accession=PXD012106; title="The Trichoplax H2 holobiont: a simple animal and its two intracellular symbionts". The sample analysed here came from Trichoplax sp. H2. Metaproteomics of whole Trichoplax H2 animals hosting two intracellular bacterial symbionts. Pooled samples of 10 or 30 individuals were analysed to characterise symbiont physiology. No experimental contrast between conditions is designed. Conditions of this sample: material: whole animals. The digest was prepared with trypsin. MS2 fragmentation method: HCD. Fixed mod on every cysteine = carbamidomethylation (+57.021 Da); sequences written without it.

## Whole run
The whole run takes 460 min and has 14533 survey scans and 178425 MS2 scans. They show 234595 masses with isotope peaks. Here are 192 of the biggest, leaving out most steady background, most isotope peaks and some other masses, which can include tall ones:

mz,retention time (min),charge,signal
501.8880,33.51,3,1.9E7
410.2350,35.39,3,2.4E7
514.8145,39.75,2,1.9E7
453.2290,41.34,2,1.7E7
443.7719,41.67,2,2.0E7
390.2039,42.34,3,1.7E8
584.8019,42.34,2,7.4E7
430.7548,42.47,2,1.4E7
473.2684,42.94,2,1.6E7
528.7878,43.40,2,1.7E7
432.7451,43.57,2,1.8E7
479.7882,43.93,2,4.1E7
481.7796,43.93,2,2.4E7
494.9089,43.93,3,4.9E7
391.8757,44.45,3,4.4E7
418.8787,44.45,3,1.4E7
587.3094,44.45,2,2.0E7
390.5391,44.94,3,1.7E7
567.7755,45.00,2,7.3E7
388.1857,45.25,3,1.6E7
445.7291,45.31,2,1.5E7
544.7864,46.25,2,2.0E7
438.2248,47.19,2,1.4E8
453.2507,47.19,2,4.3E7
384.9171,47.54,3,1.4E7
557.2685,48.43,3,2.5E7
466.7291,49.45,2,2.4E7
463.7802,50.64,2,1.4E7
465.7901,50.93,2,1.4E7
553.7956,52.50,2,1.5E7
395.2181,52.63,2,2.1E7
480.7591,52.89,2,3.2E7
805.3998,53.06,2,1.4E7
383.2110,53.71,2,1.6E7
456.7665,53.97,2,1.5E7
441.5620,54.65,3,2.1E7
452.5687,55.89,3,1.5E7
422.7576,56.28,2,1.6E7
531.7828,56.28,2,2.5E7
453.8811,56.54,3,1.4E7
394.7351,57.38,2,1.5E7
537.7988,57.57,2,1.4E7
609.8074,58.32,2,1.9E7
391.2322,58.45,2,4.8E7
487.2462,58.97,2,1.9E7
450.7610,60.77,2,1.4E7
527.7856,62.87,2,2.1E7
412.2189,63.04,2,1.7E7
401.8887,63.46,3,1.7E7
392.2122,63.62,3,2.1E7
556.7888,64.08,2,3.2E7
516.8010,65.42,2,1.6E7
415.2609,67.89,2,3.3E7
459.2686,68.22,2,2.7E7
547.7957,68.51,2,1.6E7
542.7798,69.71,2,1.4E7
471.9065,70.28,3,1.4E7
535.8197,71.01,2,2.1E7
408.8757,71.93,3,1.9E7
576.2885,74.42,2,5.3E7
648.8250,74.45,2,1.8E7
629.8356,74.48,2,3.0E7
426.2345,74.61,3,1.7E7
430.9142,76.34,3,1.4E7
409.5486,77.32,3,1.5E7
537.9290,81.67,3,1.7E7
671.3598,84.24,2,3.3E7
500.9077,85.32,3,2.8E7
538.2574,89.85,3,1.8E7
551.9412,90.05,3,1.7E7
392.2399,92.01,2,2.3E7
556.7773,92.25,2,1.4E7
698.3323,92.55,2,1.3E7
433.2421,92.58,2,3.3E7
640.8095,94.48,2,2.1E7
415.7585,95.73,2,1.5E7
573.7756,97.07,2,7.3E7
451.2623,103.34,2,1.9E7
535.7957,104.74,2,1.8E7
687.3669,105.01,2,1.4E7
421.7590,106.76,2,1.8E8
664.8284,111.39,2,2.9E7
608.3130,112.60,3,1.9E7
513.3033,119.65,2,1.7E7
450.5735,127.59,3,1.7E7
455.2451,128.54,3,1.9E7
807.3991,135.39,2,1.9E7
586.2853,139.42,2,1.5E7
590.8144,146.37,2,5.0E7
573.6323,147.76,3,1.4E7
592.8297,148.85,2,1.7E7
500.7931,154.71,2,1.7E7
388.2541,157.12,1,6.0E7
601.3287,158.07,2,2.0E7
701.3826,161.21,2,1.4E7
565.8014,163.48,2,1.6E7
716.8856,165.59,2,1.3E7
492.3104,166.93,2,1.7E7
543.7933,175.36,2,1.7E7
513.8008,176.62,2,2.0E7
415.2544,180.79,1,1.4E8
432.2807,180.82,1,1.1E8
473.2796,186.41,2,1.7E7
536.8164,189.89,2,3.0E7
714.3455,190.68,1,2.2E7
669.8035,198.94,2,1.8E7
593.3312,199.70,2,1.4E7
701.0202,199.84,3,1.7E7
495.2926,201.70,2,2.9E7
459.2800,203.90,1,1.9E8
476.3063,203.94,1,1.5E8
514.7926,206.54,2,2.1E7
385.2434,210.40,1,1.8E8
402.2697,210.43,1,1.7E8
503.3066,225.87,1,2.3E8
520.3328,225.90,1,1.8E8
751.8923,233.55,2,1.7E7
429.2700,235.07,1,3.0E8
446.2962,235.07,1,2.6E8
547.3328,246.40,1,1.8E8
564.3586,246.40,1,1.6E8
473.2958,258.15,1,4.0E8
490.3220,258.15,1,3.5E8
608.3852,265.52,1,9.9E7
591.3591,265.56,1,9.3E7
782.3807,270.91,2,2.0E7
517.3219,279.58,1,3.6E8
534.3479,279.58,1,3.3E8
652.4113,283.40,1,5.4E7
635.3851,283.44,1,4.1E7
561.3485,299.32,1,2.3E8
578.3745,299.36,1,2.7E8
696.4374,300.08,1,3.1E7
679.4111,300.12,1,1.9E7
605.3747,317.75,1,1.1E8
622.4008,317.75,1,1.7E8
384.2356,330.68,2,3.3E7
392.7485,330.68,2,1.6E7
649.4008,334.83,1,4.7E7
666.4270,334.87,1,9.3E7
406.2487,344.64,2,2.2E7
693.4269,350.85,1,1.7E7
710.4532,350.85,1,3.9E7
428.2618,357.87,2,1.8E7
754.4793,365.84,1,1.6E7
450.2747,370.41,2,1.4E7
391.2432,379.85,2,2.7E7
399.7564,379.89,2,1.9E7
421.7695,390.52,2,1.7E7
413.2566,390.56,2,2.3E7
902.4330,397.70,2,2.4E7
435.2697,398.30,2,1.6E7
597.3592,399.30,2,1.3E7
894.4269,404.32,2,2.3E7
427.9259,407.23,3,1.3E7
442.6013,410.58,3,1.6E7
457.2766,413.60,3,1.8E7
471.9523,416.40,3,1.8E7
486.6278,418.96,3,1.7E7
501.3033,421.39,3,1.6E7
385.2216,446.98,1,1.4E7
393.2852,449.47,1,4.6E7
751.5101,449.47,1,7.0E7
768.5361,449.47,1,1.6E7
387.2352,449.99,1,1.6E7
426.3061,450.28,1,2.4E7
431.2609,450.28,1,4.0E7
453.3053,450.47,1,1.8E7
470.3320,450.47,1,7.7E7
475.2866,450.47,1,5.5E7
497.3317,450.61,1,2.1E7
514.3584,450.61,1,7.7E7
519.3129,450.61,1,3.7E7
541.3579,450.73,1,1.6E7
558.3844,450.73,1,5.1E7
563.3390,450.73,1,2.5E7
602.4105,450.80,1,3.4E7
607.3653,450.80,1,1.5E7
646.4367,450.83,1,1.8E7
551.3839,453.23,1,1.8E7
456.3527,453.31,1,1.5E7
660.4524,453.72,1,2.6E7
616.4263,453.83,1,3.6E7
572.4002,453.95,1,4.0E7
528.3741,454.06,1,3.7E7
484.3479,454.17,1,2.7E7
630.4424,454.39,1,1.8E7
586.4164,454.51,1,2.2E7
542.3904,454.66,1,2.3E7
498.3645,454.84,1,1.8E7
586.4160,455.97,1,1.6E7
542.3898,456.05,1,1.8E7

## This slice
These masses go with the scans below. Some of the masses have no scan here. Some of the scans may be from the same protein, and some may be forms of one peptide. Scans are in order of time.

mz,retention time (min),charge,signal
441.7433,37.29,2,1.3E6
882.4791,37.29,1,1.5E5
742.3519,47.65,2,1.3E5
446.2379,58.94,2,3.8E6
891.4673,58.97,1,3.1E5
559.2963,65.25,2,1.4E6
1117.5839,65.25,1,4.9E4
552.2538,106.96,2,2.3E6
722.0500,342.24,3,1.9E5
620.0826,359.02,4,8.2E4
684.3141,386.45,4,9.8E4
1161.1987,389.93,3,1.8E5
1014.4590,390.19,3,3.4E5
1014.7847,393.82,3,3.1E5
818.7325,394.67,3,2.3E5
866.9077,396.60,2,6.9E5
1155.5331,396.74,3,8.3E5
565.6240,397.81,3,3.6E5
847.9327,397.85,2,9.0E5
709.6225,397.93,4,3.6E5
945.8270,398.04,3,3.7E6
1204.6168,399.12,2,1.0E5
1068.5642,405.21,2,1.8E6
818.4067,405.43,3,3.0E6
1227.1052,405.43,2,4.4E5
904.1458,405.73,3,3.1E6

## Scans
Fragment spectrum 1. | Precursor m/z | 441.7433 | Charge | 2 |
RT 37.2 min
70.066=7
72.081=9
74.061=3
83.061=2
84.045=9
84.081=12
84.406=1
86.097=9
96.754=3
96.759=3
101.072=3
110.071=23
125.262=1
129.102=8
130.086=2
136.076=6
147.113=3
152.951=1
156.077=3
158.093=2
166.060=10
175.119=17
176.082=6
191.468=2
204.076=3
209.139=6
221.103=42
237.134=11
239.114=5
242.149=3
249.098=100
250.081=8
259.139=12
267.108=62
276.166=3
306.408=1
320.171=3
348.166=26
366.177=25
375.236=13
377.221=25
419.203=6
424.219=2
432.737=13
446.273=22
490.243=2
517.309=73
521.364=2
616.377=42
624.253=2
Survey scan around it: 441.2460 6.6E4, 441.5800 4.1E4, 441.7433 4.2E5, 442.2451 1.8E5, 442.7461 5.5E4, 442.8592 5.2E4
Possible identities:
1. EHVAAVTR, probability 0.99
What each peak is:
* 72.081 = immonium V
* 74.061 = immonium T
* 84.045 = immonium E-H2O
* 110.071 = immonium H
* 158.093 = y1-NH3
* 175.119 = y1
* 209.139 = int HV-CO
* 237.134 = int HV
* 239.114 = a2
* 242.149 = int VAA
* 249.098 = b2-H2O
* 259.139 = y2-NH3
* 267.108 = b2
* 276.166 = y2
* 348.166 = b3-H2O
* 366.177 = b3
* 375.236 = y3
* 377.221 = y7++
* 419.203 = b4-H2O
* 432.737 = precursor-H2O++
* 446.273 = y4
* 490.243 = b5-H2O
* 517.309 = y5
* 616.377 = y6

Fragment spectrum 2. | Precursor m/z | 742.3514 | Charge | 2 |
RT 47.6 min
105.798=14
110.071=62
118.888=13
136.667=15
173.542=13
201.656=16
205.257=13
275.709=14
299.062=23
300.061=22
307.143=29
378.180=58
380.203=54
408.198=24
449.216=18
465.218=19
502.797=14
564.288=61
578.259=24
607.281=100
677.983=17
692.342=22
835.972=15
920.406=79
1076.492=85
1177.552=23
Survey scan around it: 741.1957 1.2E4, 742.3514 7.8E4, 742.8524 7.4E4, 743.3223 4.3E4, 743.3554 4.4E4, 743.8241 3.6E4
Possible identities: no confident match

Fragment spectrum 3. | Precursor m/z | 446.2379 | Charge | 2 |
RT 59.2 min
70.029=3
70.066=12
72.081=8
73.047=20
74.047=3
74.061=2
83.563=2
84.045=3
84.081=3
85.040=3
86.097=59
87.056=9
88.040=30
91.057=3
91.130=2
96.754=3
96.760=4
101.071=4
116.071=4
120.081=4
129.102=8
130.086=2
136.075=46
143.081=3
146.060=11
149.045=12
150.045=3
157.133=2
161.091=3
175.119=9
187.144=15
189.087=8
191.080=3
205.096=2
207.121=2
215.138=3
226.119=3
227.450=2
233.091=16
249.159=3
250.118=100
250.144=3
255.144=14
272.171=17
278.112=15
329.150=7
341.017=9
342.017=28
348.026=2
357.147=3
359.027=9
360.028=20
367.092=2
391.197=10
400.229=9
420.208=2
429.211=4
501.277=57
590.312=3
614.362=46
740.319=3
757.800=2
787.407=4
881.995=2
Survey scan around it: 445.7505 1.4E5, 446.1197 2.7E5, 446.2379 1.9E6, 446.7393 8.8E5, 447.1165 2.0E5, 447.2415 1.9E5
Possible identities:
1. NYITQPR, probability 0.99
What each peak is:
* 70.066 = immonium P
* 74.061 = immonium T
* 84.045 = immonium Q-NH3
* 86.097 = immonium L/I
* 87.056 = a1
* 101.071 = immonium Q
* 136.075 = immonium Y
* 175.119 = y1
* 187.144 = int IT-CO
* 215.138 = int IT
* 226.119 = int QP
* 250.118 = a2
* 255.144 = y2-NH3
* 272.171 = y2
* 278.112 = b2
* 391.197 = b3
* 400.229 = y3
* 501.277 = y4
* 614.362 = y5

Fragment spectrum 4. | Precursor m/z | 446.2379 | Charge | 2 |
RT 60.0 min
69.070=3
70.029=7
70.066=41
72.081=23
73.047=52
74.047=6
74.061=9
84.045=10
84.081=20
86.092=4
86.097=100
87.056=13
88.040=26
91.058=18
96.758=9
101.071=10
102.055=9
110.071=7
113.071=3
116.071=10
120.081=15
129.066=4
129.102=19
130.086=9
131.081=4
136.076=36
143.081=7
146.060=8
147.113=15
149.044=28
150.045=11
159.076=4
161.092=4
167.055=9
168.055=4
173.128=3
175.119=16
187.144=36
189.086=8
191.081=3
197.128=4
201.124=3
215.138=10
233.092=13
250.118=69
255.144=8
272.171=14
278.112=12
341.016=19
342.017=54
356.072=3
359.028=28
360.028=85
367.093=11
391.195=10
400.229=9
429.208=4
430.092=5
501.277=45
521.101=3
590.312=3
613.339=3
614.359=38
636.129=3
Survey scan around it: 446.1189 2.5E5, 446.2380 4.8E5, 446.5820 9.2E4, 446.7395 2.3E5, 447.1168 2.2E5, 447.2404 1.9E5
The same precursor as scan 3. Recurring here: that scan's b2, b3, y1, y2, y3, y4 and y5.
Possible identities:
1. NYITQPR, probability 0.99
What each peak is:
* 70.066 = immonium P
* 74.061 = immonium T
* 84.045 = immonium Q-NH3
* 86.097 = immonium L/I
* 87.056 = a1
* 101.071 = immonium Q
* 136.076 = immonium Y
* 175.119 = y1
* 250.118 = a2
* 255.144 = y2-NH3
* 272.171 = y2
* 278.112 = b2
* 391.195 = b3
* 400.229 = y3
* 501.277 = y4
* 614.359 = y5

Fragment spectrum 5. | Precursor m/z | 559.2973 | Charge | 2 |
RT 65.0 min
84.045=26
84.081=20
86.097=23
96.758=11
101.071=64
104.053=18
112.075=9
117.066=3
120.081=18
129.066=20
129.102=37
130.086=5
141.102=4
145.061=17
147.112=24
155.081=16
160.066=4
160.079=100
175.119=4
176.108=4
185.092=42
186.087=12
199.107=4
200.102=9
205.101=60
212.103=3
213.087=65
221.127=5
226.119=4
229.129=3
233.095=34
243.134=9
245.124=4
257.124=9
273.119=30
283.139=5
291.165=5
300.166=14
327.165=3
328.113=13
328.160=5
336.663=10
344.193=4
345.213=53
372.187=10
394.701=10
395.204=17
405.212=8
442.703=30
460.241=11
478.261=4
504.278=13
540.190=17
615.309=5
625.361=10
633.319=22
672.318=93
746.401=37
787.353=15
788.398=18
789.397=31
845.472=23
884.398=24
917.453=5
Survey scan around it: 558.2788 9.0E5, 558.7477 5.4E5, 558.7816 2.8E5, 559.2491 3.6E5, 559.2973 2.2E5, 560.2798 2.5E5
Possible identities:
1. SGQVLEVNGSK, probability 0.99
What each peak is:
* 84.045 = immonium E-H2O
* 84.081 = immonium K-NH3
* 86.097 = immonium L/I
* 101.071 = immonium Q
* 117.066 = a2
* 129.102 = y1-H2O
* 130.086 = y1-NH3
* 145.061 = b2
* 147.112 = y1
* 245.124 = a3
* 273.119 = b3
* 291.165 = y3
* 344.193 = a4
* 372.187 = b4
* 405.212 = y4
* 478.261 = y9-H2O++
* 504.278 = y5
* 615.309 = y6-H2O
* 633.319 = y6
* 746.401 = y7
* 845.472 = y8
Another precursor seems to contribute: MTPDPDDPTK/2 at m/z 558.75, with b2 233.095, y3 345.213, y4 460.241, y6 672.318, y8 884.398

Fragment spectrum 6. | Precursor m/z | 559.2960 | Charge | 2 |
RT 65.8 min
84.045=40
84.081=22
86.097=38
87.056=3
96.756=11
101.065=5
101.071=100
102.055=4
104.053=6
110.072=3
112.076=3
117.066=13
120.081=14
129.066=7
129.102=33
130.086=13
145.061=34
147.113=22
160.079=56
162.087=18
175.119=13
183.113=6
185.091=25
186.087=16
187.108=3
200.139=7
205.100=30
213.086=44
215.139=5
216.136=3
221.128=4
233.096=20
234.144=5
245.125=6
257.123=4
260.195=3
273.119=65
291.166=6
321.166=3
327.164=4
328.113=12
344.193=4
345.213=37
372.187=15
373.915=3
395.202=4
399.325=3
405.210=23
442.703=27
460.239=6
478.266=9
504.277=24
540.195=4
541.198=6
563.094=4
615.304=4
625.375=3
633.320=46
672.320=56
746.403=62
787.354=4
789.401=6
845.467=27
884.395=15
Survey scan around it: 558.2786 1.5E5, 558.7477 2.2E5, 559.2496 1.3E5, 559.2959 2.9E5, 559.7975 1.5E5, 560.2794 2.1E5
The same precursor as scan 5. Recurring here: scan 5's b4, y1, y3, y4, y5, y6, y7 and y8.
Possible identities:
1. SGQVLEVNGSK, probability 0.99
What each peak is:
* 84.045 = immonium E-H2O
* 84.081 = immonium K-NH3
* 86.097 = immonium L/I
* 87.056 = immonium N
* 101.071 = immonium Q
* 102.055 = immonium E
* 117.066 = a2
* 129.102 = y1-H2O
* 130.086 = y1-NH3
* 145.061 = b2
* 147.113 = y1
* 216.136 = y2-H2O
* 234.144 = y2
* 245.125 = a3
* 273.119 = b3
* 291.166 = y3
* 344.193 = a4
* 372.187 = b4
* 405.210 = y4
* 478.266 = y9-H2O++
* 504.277 = y5
* 615.304 = y6-H2O
* 633.320 = y6
* 746.403 = y7
* 845.467 = y8

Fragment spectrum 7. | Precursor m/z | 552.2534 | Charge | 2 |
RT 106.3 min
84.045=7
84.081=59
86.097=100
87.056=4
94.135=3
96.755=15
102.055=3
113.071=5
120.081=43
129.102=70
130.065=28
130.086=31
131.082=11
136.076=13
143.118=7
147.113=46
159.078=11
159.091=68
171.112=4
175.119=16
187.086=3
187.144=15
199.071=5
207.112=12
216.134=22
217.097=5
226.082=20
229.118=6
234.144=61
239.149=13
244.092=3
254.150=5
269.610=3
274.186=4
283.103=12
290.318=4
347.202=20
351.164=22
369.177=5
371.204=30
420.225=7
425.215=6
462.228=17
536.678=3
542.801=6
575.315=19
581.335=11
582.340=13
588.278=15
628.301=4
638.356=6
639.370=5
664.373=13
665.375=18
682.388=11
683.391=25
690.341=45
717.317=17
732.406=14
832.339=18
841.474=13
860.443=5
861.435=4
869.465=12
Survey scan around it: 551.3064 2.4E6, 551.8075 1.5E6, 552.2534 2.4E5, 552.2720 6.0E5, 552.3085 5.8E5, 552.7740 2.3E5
Possible identities:
1. GTLDEYYSR, probability 0.99
What each peak is:
* 84.045 = immonium E-H2O
* 86.097 = immonium L/I
* 102.055 = immonium E
* 131.082 = a2
* 136.076 = immonium Y
* 159.078 = b2
* 175.119 = y1
* 254.150 = b3-H2O
* 369.177 = b4-H2O
* 425.215 = y3
* 588.278 = y4
* 717.317 = y5
* 832.339 = y6

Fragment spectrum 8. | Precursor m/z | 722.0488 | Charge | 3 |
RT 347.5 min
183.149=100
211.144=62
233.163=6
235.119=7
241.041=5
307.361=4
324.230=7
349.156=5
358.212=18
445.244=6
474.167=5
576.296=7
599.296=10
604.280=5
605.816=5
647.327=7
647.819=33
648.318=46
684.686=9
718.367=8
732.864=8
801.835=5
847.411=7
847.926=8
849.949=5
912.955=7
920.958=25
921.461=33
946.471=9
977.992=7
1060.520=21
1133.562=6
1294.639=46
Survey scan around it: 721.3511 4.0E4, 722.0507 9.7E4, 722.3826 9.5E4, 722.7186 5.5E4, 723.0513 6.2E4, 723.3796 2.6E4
Possible identities:
1. IPIFSAAGLPHNDIAAQICR, probability 0.99
What each peak is:
* 183.149 = a2
* 211.144 = b2
* 235.119 = int PH
* 324.230 = b3
* 358.212 = int PIF
* 445.244 = int PIFS
* 576.296 = y4
* 599.296 = y10++
* 647.327 = y5
* 647.819 = y11++
* 648.318 = y11++ isotope
* 718.367 = y6
* 732.864 = y13++
* 847.411 = y16++
* 849.949 = b17-H2O++
* 920.958 = y17++
* 921.461 = y17++ isotope
* 946.471 = y8
* 1060.520 = y9
* 1294.639 = y11

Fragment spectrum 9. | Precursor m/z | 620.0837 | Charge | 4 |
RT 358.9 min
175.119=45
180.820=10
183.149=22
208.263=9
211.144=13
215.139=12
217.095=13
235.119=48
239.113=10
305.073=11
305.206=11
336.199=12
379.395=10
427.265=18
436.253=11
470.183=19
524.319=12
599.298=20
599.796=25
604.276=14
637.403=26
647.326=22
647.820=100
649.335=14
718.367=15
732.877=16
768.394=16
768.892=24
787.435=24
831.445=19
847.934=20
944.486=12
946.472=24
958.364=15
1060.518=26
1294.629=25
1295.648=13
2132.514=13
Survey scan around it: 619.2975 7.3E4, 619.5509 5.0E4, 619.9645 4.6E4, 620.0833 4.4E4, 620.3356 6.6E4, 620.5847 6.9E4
Against scan 8, the neutral mass is about 313.18 Da heavier. Shared peaks include that scan's y5, y6, y8, y9, y10++, y11, y11++ and y13++. Moved by the same mass: scan 8's b2 to 524.319 (b5 here), b3 to 637.403 (b6 here).
Possible identities:
1. GQKIPIFSAAGLPHNDIAAQICR, probability 0.99
What each peak is:
* 175.119 = y1
* 183.149 = int IP-CO
* 211.144 = int IP
* 235.119 = int PH
* 427.265 = b4
* 436.253 = b8++
* 524.319 = b5
* 599.298 = y10++
* 599.796 = y10++ isotope
* 637.403 = b6
* 647.326 = y5
* 647.820 = y11++
* 718.367 = y6
* 732.877 = y13++
* 768.394 = y14++
* 768.892 = y14++ isotope
* 831.445 = y7
* 946.472 = y8
* 1060.518 = y9
* 1294.629 = y11

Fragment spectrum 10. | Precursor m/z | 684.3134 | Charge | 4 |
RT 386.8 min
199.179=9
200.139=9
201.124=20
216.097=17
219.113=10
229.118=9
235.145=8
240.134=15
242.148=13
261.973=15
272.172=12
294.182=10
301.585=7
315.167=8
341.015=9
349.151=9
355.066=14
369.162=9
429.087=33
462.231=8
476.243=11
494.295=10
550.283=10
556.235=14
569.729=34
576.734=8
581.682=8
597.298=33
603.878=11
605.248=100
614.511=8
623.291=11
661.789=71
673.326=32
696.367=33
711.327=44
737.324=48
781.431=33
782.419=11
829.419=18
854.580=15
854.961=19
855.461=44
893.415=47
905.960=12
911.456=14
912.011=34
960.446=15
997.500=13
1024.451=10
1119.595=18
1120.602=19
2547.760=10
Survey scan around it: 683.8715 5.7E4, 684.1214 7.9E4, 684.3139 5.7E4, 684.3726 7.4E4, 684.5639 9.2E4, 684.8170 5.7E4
Possible identities:
1. GIHDDHSDNFAIVFAAMGVNM[+15.9949]ETAR, probability 0.90
What each peak is:
* 369.162 = y6++
* 476.243 = y4
* 569.729 = b10++
* 605.248 = b11++
* 623.291 = y5
* 661.789 = b12++
* 673.326 = y6-CH4SO
* 711.327 = b13++
* 737.324 = y6
* 829.419 = y8-CH4SO
* 893.415 = y8
* 1024.451 = y9

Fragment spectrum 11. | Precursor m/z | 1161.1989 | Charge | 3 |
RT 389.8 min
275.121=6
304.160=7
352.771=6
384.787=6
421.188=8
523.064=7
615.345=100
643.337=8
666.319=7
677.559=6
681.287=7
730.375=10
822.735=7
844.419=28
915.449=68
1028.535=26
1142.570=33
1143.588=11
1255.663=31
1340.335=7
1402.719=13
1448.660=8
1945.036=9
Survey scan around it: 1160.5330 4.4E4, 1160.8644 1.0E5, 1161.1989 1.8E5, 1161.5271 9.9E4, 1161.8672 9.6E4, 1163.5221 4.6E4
Possible identities:
1. FFKQDFEEN[+0.9840]GSM[+15.9949]DNVCLFLNLANDPTIER with an M+1 precursor, probability 0.60
2. FFKQDFEENGSM[+15.9949]DNVCLFLNLANDPTIER with an M+2 precursor, probability 0.15
3. FFKQDFEENGSM[+15.9949]DN[+0.9840]VCLFLNLANDPTIER with an M+1 precursor, probability 0.15
The extra dalton could be deamidation or an isotope peak.
What each peak is, taking the likeliest candidate:
* 304.160 = y2
* 421.188 = int CLF
* 615.345 = y5
* 666.319 = b5
* 730.375 = y6
* 844.419 = y7
* 915.449 = y8
* 1028.535 = y9
* 1142.570 = y10
* 1255.663 = y11
* 1402.719 = y12

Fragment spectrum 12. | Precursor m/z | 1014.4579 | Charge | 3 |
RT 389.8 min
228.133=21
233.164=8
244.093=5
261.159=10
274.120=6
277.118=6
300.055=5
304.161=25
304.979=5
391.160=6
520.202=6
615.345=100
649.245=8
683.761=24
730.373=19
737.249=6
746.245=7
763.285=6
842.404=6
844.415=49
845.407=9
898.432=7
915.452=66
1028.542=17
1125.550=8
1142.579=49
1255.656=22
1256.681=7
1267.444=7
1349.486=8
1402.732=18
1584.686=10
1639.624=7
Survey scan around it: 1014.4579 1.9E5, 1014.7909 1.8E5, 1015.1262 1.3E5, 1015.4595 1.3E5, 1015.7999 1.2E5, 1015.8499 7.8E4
Possible identities:
1. QDFEENGSMDNVCLFLNLANDPTIER, probability 0.99
What each peak is:
* 228.133 = int LN
* 233.164 = int LF-CO
* 244.093 = b2
* 261.159 = int LF
* 274.120 = int CL
* 277.118 = int FE
* 304.161 = y2
* 391.160 = b3
* 520.202 = b4
* 615.345 = y5
* 649.245 = b5
* 730.373 = y6
* 763.285 = b6
* 844.415 = y7
* 898.432 = y8-NH3
* 915.452 = y8
* 1028.542 = y9
* 1125.550 = y10-NH3
* 1142.579 = y10
* 1255.656 = y11
* 1267.444 = b11
* 1349.486 = b12-NH3
* 1402.732 = y12
* 1639.624 = b14

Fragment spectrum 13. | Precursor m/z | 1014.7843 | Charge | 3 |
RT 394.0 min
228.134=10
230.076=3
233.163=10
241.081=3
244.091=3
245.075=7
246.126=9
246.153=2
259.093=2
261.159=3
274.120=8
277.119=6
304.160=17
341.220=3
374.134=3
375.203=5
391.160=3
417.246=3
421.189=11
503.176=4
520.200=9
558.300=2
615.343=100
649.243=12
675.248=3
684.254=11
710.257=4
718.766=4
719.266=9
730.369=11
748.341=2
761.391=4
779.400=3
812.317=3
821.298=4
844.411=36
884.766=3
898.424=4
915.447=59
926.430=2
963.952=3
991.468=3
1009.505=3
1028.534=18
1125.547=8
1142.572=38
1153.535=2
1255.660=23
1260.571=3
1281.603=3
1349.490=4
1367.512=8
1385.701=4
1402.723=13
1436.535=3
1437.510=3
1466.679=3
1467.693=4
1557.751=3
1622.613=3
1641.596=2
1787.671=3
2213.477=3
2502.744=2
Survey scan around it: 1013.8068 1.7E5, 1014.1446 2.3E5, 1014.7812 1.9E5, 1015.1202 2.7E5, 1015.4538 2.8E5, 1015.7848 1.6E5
Relative to scan 12, the neutral mass is about 0.98 Da heavier. Shared peaks include scan 12's y5, y6, y7, y8, y9, y10, y11 and y12.
Possible identities:
1. QDFEEN[+0.9840]GSMDNVCLFLNLANDPTIER, probability 0.90
What each peak is:
* 228.134 = int LN
* 230.076 = int DN
* 233.163 = int LF-CO
* 241.081 = int EE-H2O
* 244.091 = b2
* 245.075 = int EN[+0.9840]
* 246.126 = int CL-CO
* 259.093 = int EE
* 261.159 = int LF
* 274.120 = int CL
* 277.119 = int FE
* 304.160 = y2
* 374.134 = b3-NH3
* 375.203 = int FLN
* 391.160 = b3
* 417.246 = y3
* 421.189 = int CLF
* 503.176 = b4-NH3
* 520.200 = b4
* 615.343 = y5
* 649.243 = b5
* 730.369 = y6
* 821.298 = b7
* 844.411 = y7
* 898.424 = y8-NH3
* 915.447 = y8
* 1028.534 = y9
* 1125.547 = y10-NH3
* 1142.572 = y10
* 1255.660 = y11
* 1349.490 = b12-H2O
* 1367.512 = b12
* 1385.701 = y12-NH3
* 1402.723 = y12
* 1622.613 = b14-H2O
* 1787.671 = b15

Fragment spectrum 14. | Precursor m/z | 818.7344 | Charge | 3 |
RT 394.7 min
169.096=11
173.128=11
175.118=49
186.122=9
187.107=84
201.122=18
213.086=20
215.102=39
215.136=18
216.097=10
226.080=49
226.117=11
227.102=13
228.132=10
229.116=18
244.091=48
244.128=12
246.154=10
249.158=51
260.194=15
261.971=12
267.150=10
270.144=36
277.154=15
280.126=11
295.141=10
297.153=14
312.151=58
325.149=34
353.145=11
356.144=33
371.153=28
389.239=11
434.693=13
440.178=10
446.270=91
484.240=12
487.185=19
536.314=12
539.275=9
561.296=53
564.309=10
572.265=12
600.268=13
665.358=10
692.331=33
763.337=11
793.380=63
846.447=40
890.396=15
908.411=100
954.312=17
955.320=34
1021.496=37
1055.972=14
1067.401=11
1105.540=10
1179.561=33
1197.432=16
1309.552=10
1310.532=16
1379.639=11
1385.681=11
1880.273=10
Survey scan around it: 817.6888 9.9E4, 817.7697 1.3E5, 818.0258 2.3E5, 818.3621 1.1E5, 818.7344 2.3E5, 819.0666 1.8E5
Possible identities:
1. IYPEEMIQTGISAIDTMN[+0.9840]SIAR, probability 0.99
What each peak is:
* 175.118 = y1
* 246.154 = y2
* 249.158 = a2
* 277.154 = b2
* 356.144 = int PEE
* 446.270 = y4
* 487.185 = int PEEM
* 561.296 = y5
* 600.268 = int PEEMI
* 692.331 = y6
* 763.337 = b6
* 793.380 = y7
* 890.396 = y8-H2O
* 908.411 = y8
* 1021.496 = y9
* 1179.561 = y11

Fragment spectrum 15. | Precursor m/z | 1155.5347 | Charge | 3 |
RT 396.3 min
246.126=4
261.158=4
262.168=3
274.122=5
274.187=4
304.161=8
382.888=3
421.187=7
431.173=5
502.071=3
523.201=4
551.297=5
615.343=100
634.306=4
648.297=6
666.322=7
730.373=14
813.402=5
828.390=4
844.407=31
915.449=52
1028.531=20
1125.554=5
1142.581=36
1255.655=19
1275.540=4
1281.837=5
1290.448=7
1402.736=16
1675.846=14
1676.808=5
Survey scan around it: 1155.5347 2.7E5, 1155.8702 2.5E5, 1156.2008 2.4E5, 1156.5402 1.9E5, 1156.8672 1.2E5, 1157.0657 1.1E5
Possible identities:
1. FFKQDFEENGSMDNVCLFLNLANDPTIER with an M+1 precursor, probability 0.60
2. FFKQDFEEN[+0.9840]GSMDNVCLFLNLANDPTIER, probability 0.25
The extra dalton could be deamidation or an isotope peak.
What each peak is, taking the likeliest candidate:
* 246.126 = int CL-CO
* 261.158 = int LF
* 274.122 = int CL
* 304.161 = y2
* 421.187 = int CLF
* 551.297 = b4
* 615.343 = y5
* 666.322 = b5
* 730.373 = y6
* 813.402 = b6
* 844.407 = y7
* 915.449 = y8
* 1028.531 = y9
* 1125.554 = y10-NH3
* 1142.581 = y10
* 1255.655 = y11
* 1402.736 = y12
* 1675.846 = y14

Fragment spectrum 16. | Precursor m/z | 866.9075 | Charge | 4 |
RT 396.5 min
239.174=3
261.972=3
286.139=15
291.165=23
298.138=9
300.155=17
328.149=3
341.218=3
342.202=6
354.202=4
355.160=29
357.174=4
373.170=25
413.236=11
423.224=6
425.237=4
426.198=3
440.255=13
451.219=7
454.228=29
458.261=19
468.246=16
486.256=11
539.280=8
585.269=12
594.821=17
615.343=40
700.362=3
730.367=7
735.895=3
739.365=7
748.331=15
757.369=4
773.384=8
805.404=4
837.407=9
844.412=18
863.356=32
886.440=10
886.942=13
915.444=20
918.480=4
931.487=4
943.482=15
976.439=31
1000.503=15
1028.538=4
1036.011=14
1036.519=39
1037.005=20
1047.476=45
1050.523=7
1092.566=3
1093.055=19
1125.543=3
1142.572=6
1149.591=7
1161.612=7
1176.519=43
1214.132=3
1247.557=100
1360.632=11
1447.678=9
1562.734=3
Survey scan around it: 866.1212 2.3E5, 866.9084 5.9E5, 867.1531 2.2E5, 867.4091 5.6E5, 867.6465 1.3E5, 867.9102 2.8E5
Possible identities:
1. FFKQDFEENGSMDNVCLFLNLANDPTIER with an M+1 precursor, probability 0.50
2. FFKQDFEEN[+0.9840]GSMDNVCLFLNLANDPTIER, probability 0.05
The extra dalton could be deamidation or an isotope peak.
What each peak is, taking the likeliest candidate:
* 357.174 = y6-NH3++
* 615.343 = y5
* 730.367 = y6
* 844.412 = y7
* 915.444 = y8
* 1028.538 = y9
* 1125.543 = y10-NH3
* 1142.572 = y10

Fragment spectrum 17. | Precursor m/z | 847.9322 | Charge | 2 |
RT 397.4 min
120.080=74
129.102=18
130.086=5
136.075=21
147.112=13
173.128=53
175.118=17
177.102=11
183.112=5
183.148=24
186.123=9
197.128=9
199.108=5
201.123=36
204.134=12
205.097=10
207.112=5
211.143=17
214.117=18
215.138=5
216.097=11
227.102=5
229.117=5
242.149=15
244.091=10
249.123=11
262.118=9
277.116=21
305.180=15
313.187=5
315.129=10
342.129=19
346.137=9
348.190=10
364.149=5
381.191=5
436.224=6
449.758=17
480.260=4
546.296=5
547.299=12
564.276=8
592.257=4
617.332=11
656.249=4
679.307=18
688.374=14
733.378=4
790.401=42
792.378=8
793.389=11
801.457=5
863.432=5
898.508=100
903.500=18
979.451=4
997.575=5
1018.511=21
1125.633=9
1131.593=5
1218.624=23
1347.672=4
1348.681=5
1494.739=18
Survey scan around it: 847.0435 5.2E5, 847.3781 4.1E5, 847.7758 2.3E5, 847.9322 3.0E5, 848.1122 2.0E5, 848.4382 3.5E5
Possible identities:
1. TVFESLDIGWQLMR, probability 0.99
What each peak is:
* 120.080 = immonium F
* 173.128 = a2
* 175.118 = y1
* 183.112 = b2-H2O
* 201.123 = b2
* 346.137 = int FES-H2O
* 348.190 = b3
* 364.149 = int FES
* 547.299 = y4
* 733.378 = y5
* 790.401 = y6
* 792.378 = b7
* 1018.511 = y8
* 1131.593 = y9
* 1218.624 = y10
* 1347.672 = y11
* 1348.681 = y11 isotope
* 1494.739 = y12
Another precursor seems to contribute: GFGFVSFYDPEDAQDAIDQMTGK/3 at m/z 846.71, with y1 147.112, y2 204.134, b2 205.097, b3 262.118, y3 305.180, y4 436.224, y5 564.276, y6 679.307

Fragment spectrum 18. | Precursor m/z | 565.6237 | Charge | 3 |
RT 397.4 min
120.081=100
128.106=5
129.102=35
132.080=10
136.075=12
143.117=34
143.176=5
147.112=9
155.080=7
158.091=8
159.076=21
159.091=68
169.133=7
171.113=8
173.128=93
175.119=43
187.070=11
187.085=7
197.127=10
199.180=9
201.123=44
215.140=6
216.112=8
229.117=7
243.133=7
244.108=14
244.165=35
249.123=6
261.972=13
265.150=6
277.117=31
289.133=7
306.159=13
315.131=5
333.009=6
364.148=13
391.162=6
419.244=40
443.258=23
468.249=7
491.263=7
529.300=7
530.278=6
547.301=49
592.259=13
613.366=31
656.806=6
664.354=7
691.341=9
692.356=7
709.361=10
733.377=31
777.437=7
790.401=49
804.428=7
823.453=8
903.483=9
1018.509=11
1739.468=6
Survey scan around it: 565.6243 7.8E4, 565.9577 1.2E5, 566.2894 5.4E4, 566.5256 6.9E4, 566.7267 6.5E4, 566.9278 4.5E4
Same neutral mass as scan 17, at another charge and at about the same time. Recurring here: scan 17's b2, y1, y4, y5, y6 and y8.
Possible identities:
1. TVFESLDIGWQLMR, probability 0.99
What each peak is:
* 120.081 = immonium F
* 143.117 = int IG-CO
* 158.091 = y1-NH3
* 159.091 = immonium W
* 171.113 = int IG
* 173.128 = a2
* 175.119 = y1
* 201.123 = b2
* 216.112 = int GW-CO
* 229.117 = int LD
* 244.108 = int GW
* 249.123 = int FE-CO
* 277.117 = int FE
* 289.133 = y2-NH3
* 306.159 = y2
* 364.148 = int FES
* 419.244 = y3
* 530.278 = y4-NH3
* 547.301 = y4
* 733.377 = y5
* 790.401 = y6
* 903.483 = y7
* 1018.509 = y8

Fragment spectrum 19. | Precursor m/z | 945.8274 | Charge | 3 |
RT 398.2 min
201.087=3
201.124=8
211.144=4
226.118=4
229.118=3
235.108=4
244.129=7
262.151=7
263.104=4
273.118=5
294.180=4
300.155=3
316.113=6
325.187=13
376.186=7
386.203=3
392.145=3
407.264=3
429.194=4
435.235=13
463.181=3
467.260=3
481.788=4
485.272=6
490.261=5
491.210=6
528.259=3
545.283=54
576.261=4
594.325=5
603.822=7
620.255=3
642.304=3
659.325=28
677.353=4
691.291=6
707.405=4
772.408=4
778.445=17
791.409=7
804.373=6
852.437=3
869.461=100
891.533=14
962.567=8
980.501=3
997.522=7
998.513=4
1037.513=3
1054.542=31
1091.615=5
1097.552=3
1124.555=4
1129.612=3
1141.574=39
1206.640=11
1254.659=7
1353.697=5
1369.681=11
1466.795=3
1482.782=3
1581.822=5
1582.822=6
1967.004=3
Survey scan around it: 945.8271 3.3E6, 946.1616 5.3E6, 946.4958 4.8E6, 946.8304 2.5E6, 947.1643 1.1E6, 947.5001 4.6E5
Possible identities:
1. AIDKGPPVLAEDFLDISGQPINPWSR, probability 0.99
What each peak is:
* 201.087 = int AE
* 201.124 = int IS
* 211.144 = int PI
* 226.118 = int QP
* 229.118 = int ID
* 235.108 = int DF-CO
* 244.129 = int DK
* 262.151 = y2
* 263.104 = int DF
* 273.118 = int SGQ
* 294.180 = int PPV
* 300.155 = b3
* 316.113 = int AED
* 325.187 = int PIN
* 376.186 = int DFL
* 386.203 = int ISGQ
* 392.145 = int EDF
* 407.264 = int PPVL
* 435.235 = y7++
* 463.181 = int AEDF
* 467.260 = b5-H2O
* 481.788 = b10++
* 485.272 = b5
* 490.261 = y8-H2O++
* 491.210 = int DFLD
* 528.259 = y4-NH3
* 545.283 = y4
* 603.822 = b12++
* 642.304 = y5-NH3
* 659.325 = y5
* 677.353 = b13++
* 772.408 = y6
* 778.445 = b8
* 791.409 = b15++
* 852.437 = y7-NH3
* 869.461 = y7
* 891.533 = b9
* 962.567 = b10
* 980.501 = y8-NH3
* 997.522 = y8
* 1037.513 = y9-NH3
* 1054.542 = y9
* 1091.615 = b11
* 1124.555 = y10-NH3
* 1141.574 = y10
* 1206.640 = b12
* 1254.659 = y11
* 1353.697 = b13
* 1369.681 = y12
* 1466.795 = b14
* 1482.782 = y13
* 1581.822 = b15
* 1582.822 = b15 isotope
* 1967.004 = b19

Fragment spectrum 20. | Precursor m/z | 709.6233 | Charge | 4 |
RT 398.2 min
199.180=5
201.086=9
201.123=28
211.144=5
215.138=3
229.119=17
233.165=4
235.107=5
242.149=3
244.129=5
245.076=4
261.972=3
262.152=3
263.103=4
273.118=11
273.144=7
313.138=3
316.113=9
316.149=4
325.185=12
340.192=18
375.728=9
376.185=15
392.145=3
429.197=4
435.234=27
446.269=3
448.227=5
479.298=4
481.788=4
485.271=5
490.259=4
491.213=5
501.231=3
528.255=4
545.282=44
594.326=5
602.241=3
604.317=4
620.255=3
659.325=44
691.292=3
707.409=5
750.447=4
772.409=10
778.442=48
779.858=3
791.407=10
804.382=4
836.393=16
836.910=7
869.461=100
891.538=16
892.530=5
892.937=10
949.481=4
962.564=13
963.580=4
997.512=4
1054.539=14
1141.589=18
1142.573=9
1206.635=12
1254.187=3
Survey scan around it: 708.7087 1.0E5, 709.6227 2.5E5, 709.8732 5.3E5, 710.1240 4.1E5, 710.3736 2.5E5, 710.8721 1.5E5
Same neutral mass as scan 19, in a different charge state and at about the same time. Recurring here: that scan's y2, y4, y5, y6, y7, y7++, y8 and y9.
Possible identities:
1. AIDKGPPVLAEDFLDISGQPINPWSR, probability 0.99
What each peak is:
* 201.086 = int AE
* 201.123 = int IS
* 211.144 = int PI
* 229.119 = int ID
* 235.107 = int DF-CO
* 244.129 = int DK
* 245.076 = int ED
* 262.152 = y2
* 263.103 = int DF
* 273.118 = int SGQ
* 273.144 = y4++
* 316.113 = int AED
* 316.149 = int DIS
* 325.185 = int PIN
* 340.192 = b7++
* 376.185 = int DFL
* 392.145 = int EDF
* 429.197 = int LAED
* 435.234 = y7++
* 446.269 = b9++
* 448.227 = y3
* 481.788 = b10++
* 485.271 = b5
* 490.259 = y8-H2O++
* 491.213 = int DFLD
* 528.255 = y4-NH3
* 545.282 = y4
* 659.325 = y5
* 750.447 = a8
* 772.409 = y6
* 778.442 = b8
* 791.407 = b15++
* 869.461 = y7
* 962.564 = b10
* 997.512 = y8
* 1054.539 = y9
* 1206.635 = b12

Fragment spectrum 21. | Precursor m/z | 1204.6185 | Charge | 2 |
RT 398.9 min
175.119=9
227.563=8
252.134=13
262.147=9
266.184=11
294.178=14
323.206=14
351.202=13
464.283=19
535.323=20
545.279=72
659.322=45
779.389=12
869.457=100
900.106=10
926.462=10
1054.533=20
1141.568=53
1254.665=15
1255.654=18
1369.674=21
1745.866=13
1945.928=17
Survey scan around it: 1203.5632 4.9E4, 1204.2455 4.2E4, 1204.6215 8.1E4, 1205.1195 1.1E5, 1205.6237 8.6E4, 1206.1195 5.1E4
Against scan 19, the neutral mass is about 427.24 Da lighter. The peaks in common include scan 19's y2, y4, y5, y7, y9, y10, y11 and y12. Shifted by that mass: that scan's b8 to 351.202 (b4 here), b9 to 464.283 (b5 here), b10 to 535.323 (b6 here), b12 to 779.389 (b8 here), b13 to 926.462 (b9 here).
Possible identities:
1. GPPVLAEDFLDISGQPINPWSR, probability 0.99
What each peak is:
* 175.119 = y1
* 252.134 = b3
* 262.147 = y2
* 294.178 = int PPV
* 323.206 = a4
* 351.202 = b4
* 464.283 = b5
* 535.323 = b6
* 545.279 = y4
* 659.322 = y5
* 779.389 = b8
* 869.457 = y7
* 926.462 = b9
* 1054.533 = y9
* 1141.568 = y10
* 1254.665 = y11
* 1369.674 = y12

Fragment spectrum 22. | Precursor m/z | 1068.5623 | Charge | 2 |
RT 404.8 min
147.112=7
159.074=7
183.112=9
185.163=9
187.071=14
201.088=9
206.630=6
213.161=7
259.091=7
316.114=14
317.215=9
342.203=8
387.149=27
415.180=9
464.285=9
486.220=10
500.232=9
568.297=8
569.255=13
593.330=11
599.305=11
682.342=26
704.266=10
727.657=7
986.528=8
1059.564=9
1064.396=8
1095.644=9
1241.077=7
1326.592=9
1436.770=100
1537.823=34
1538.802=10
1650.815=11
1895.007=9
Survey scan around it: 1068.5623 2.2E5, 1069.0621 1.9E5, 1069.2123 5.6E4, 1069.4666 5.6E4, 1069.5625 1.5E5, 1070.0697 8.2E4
Possible identities:
1. VGEEALTPEDLLYLEFLGK, probability 0.99
What each peak is:
* 147.112 = y1
* 187.071 = int GE
* 201.088 = int EA
* 259.091 = int EE
* 316.114 = int GEE
* 317.215 = y3
* 342.203 = int DLL
* 387.149 = int GEEA
* 415.180 = b4
* 464.285 = y4
* 486.220 = b5
* 568.297 = int PEDLL
* 593.330 = y5
* 599.305 = b6
* 682.342 = b7-H2O
* 1059.564 = precursor-H2O++
* 1095.644 = y9
* 1436.770 = y12
* 1537.823 = y13

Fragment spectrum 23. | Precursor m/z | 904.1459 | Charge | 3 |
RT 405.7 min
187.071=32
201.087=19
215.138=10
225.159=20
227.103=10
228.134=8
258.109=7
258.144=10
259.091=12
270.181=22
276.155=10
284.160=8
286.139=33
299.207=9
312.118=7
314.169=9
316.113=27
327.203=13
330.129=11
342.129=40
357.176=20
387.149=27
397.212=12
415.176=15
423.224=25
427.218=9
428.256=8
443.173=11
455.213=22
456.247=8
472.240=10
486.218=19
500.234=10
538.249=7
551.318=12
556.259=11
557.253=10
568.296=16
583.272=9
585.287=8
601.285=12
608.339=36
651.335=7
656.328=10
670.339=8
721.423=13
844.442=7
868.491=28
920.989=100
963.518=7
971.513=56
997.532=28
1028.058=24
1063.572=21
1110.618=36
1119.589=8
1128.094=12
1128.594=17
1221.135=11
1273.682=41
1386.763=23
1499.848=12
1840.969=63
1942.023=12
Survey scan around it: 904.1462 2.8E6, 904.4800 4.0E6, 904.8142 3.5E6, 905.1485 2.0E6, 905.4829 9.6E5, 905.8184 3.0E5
Possible identities:
1. AVVGEEALTPEDLLYLEFLGKFEK, probability 0.99
What each peak is:
* 187.071 = int GE
* 201.087 = int EA
* 215.138 = int LT
* 227.103 = int PE
* 258.144 = y2-H2O
* 259.091 = int EE
* 270.181 = b3
* 276.155 = y2
* 286.139 = int VGE
* 299.207 = a4
* 312.118 = int EEA-H2O
* 314.169 = int EAL
* 316.113 = int GEE
* 327.203 = b4
* 330.129 = int EEA
* 342.129 = int PED
* 387.149 = int GEEA
* 423.224 = y3
* 455.213 = int PEDL
* 456.247 = b5
* 551.318 = y4
* 568.296 = int PEDLL
* 585.287 = b6
* 608.339 = y5
* 656.328 = b7
* 721.423 = y6
* 868.491 = y7
* 920.989 = y15++
* 971.513 = y16++
* 997.532 = y8
* 1028.058 = y17++
* 1063.572 = y18++
* 1110.618 = y9
* 1119.589 = y19-NH3++
* 1128.094 = y19++
* 1128.594 = y19++ isotope
* 1221.135 = y21++
* 1273.682 = y10
* 1386.763 = y11
* 1499.848 = y12
* 1840.969 = y15
* 1942.023 = y16

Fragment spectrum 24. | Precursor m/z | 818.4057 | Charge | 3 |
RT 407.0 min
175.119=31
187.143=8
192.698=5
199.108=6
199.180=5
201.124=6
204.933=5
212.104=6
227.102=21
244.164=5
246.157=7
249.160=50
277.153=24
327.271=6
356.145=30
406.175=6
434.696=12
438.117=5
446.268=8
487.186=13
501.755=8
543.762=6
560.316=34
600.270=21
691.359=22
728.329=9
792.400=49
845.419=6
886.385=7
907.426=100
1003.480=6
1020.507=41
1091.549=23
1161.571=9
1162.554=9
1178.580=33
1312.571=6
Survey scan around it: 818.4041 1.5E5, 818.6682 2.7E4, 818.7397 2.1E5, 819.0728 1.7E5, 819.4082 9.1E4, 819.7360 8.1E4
Compared with scan 14, the neutral mass is about 0.99 Da lighter. Shared peaks include that scan's b2, y1, y2 and y4. Moved by the same mass: that scan's y5 to 560.316, y6 to 691.359, y7 to 792.400, y8 to 907.426, y9 to 1020.507.
Possible identities:
1. IYPEEMIQTGISAIDTMNSIAR, probability 0.99
What each peak is:
* 175.119 = y1
* 199.108 = int PE-CO
* 201.124 = int IS
* 227.102 = int PE
* 246.157 = y2
* 249.160 = a2
* 277.153 = b2
* 356.145 = int PEE
* 446.268 = y4
* 487.186 = int PEEM
* 501.755 = y9-H2O++
* 560.316 = y5
* 600.270 = int PEEMI
* 691.359 = y6
* 728.329 = int PEEMIQ
* 792.400 = y7
* 907.426 = y8
* 1003.480 = y9-NH3
* 1020.507 = y9
* 1091.549 = y10
* 1161.571 = y11-NH3
* 1162.554 = b10
* 1178.580 = y11

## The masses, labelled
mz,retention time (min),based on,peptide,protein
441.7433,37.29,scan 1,EHVAAVTR,Vacuolar proton pump subunit B (B3SAY3)
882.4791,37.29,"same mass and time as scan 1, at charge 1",EHVAAVTR,Vacuolar proton pump subunit B (B3SAY3)
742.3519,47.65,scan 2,no label,-
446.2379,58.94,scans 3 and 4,NYITQPR,Vacuolar proton pump subunit B (B3SAY3)
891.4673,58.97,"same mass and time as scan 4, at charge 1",NYITQPR,Vacuolar proton pump subunit B (B3SAY3)
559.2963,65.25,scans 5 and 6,SGQVLEVNGSK,Vacuolar proton pump subunit B (B3SAY3)
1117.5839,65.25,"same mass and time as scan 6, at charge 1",SGQVLEVNGSK,Vacuolar proton pump subunit B (B3SAY3)
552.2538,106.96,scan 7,GTLDEYYSR,Vacuolar proton pump subunit B (B3SAY3)
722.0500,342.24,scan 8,IPIFSAAGLPHNDIAAQICR,Vacuolar proton pump subunit B (B3SAY3)
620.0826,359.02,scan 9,GQKIPIFSAAGLPHNDIAAQICR,Vacuolar proton pump subunit B (B3SAY3)
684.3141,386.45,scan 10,GIHDDHSDNFAIVFAAMGVNM[+15.9949]ETAR,Vacuolar proton pump subunit B (B3SAY3)
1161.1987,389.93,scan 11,FFKQDFEEN[+0.9840]GSM[+15.9949]DNVCLFLNLANDPTIER with an M+1 precursor (uncertain),Vacuolar proton pump subunit B (B3SAY3)
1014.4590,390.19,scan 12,QDFEENGSMDNVCLFLNLANDPTIER,Vacuolar proton pump subunit B (B3SAY3)
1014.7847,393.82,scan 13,QDFEEN[+0.9840]GSMDNVCLFLNLANDPTIER,Vacuolar proton pump subunit B (B3SAY3)
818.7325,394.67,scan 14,IYPEEMIQTGISAIDTMN[+0.9840]SIAR,Vacuolar proton pump subunit B (B3SAY3)
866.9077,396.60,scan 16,FFKQDFEENGSMDNVCLFLNLANDPTIER with an M+1 precursor (uncertain),"Vacuolar proton pump subunit B (B3SAY3), if the peptide is right"
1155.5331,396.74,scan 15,FFKQDFEENGSMDNVCLFLNLANDPTIER with an M+1 precursor (uncertain),Vacuolar proton pump subunit B (B3SAY3)
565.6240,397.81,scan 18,TVFESLDIGWQLMR,Vacuolar proton pump subunit B (B3SAY3)
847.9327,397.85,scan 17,TVFESLDIGWQLMR,Vacuolar proton pump subunit B (B3SAY3)
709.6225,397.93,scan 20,AIDKGPPVLAEDFLDISGQPINPWSR,Vacuolar proton pump subunit B (B3SAY3)
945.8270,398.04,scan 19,AIDKGPPVLAEDFLDISGQPINPWSR,Vacuolar proton pump subunit B (B3SAY3)
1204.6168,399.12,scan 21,GPPVLAEDFLDISGQPINPWSR,Vacuolar proton pump subunit B (B3SAY3)
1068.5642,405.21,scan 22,VGEEALTPEDLLYLEFLGK,Vacuolar proton pump subunit B (B3SAY3)
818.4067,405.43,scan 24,IYPEEMIQTGISAIDTMNSIAR,Vacuolar proton pump subunit B (B3SAY3)
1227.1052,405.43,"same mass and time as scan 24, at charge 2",IYPEEMIQTGISAIDTMNSIAR,Vacuolar proton pump subunit B (B3SAY3)
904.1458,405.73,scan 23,AVVGEEALTPEDLLYLEFLGKFEK,Vacuolar proton pump subunit B (B3SAY3)

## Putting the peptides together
- Scans 1, 3, 4, 5, 6, 7, 8, 9, 10, 11, 12, 13, 14, 15, 17, 18, 19, 20, 21, 22, 23 and 24: 15 peptides of Vacuolar proton pump subunit B (TRIADDRAFT_32492, B3SAY3, Trichoplax adhaerens). These scans cover residues 9-23, 62-72, 117-187, 197-250, 416-439, 454-467 and 480-488 of its 496 residues. Scan 16 may belong here too.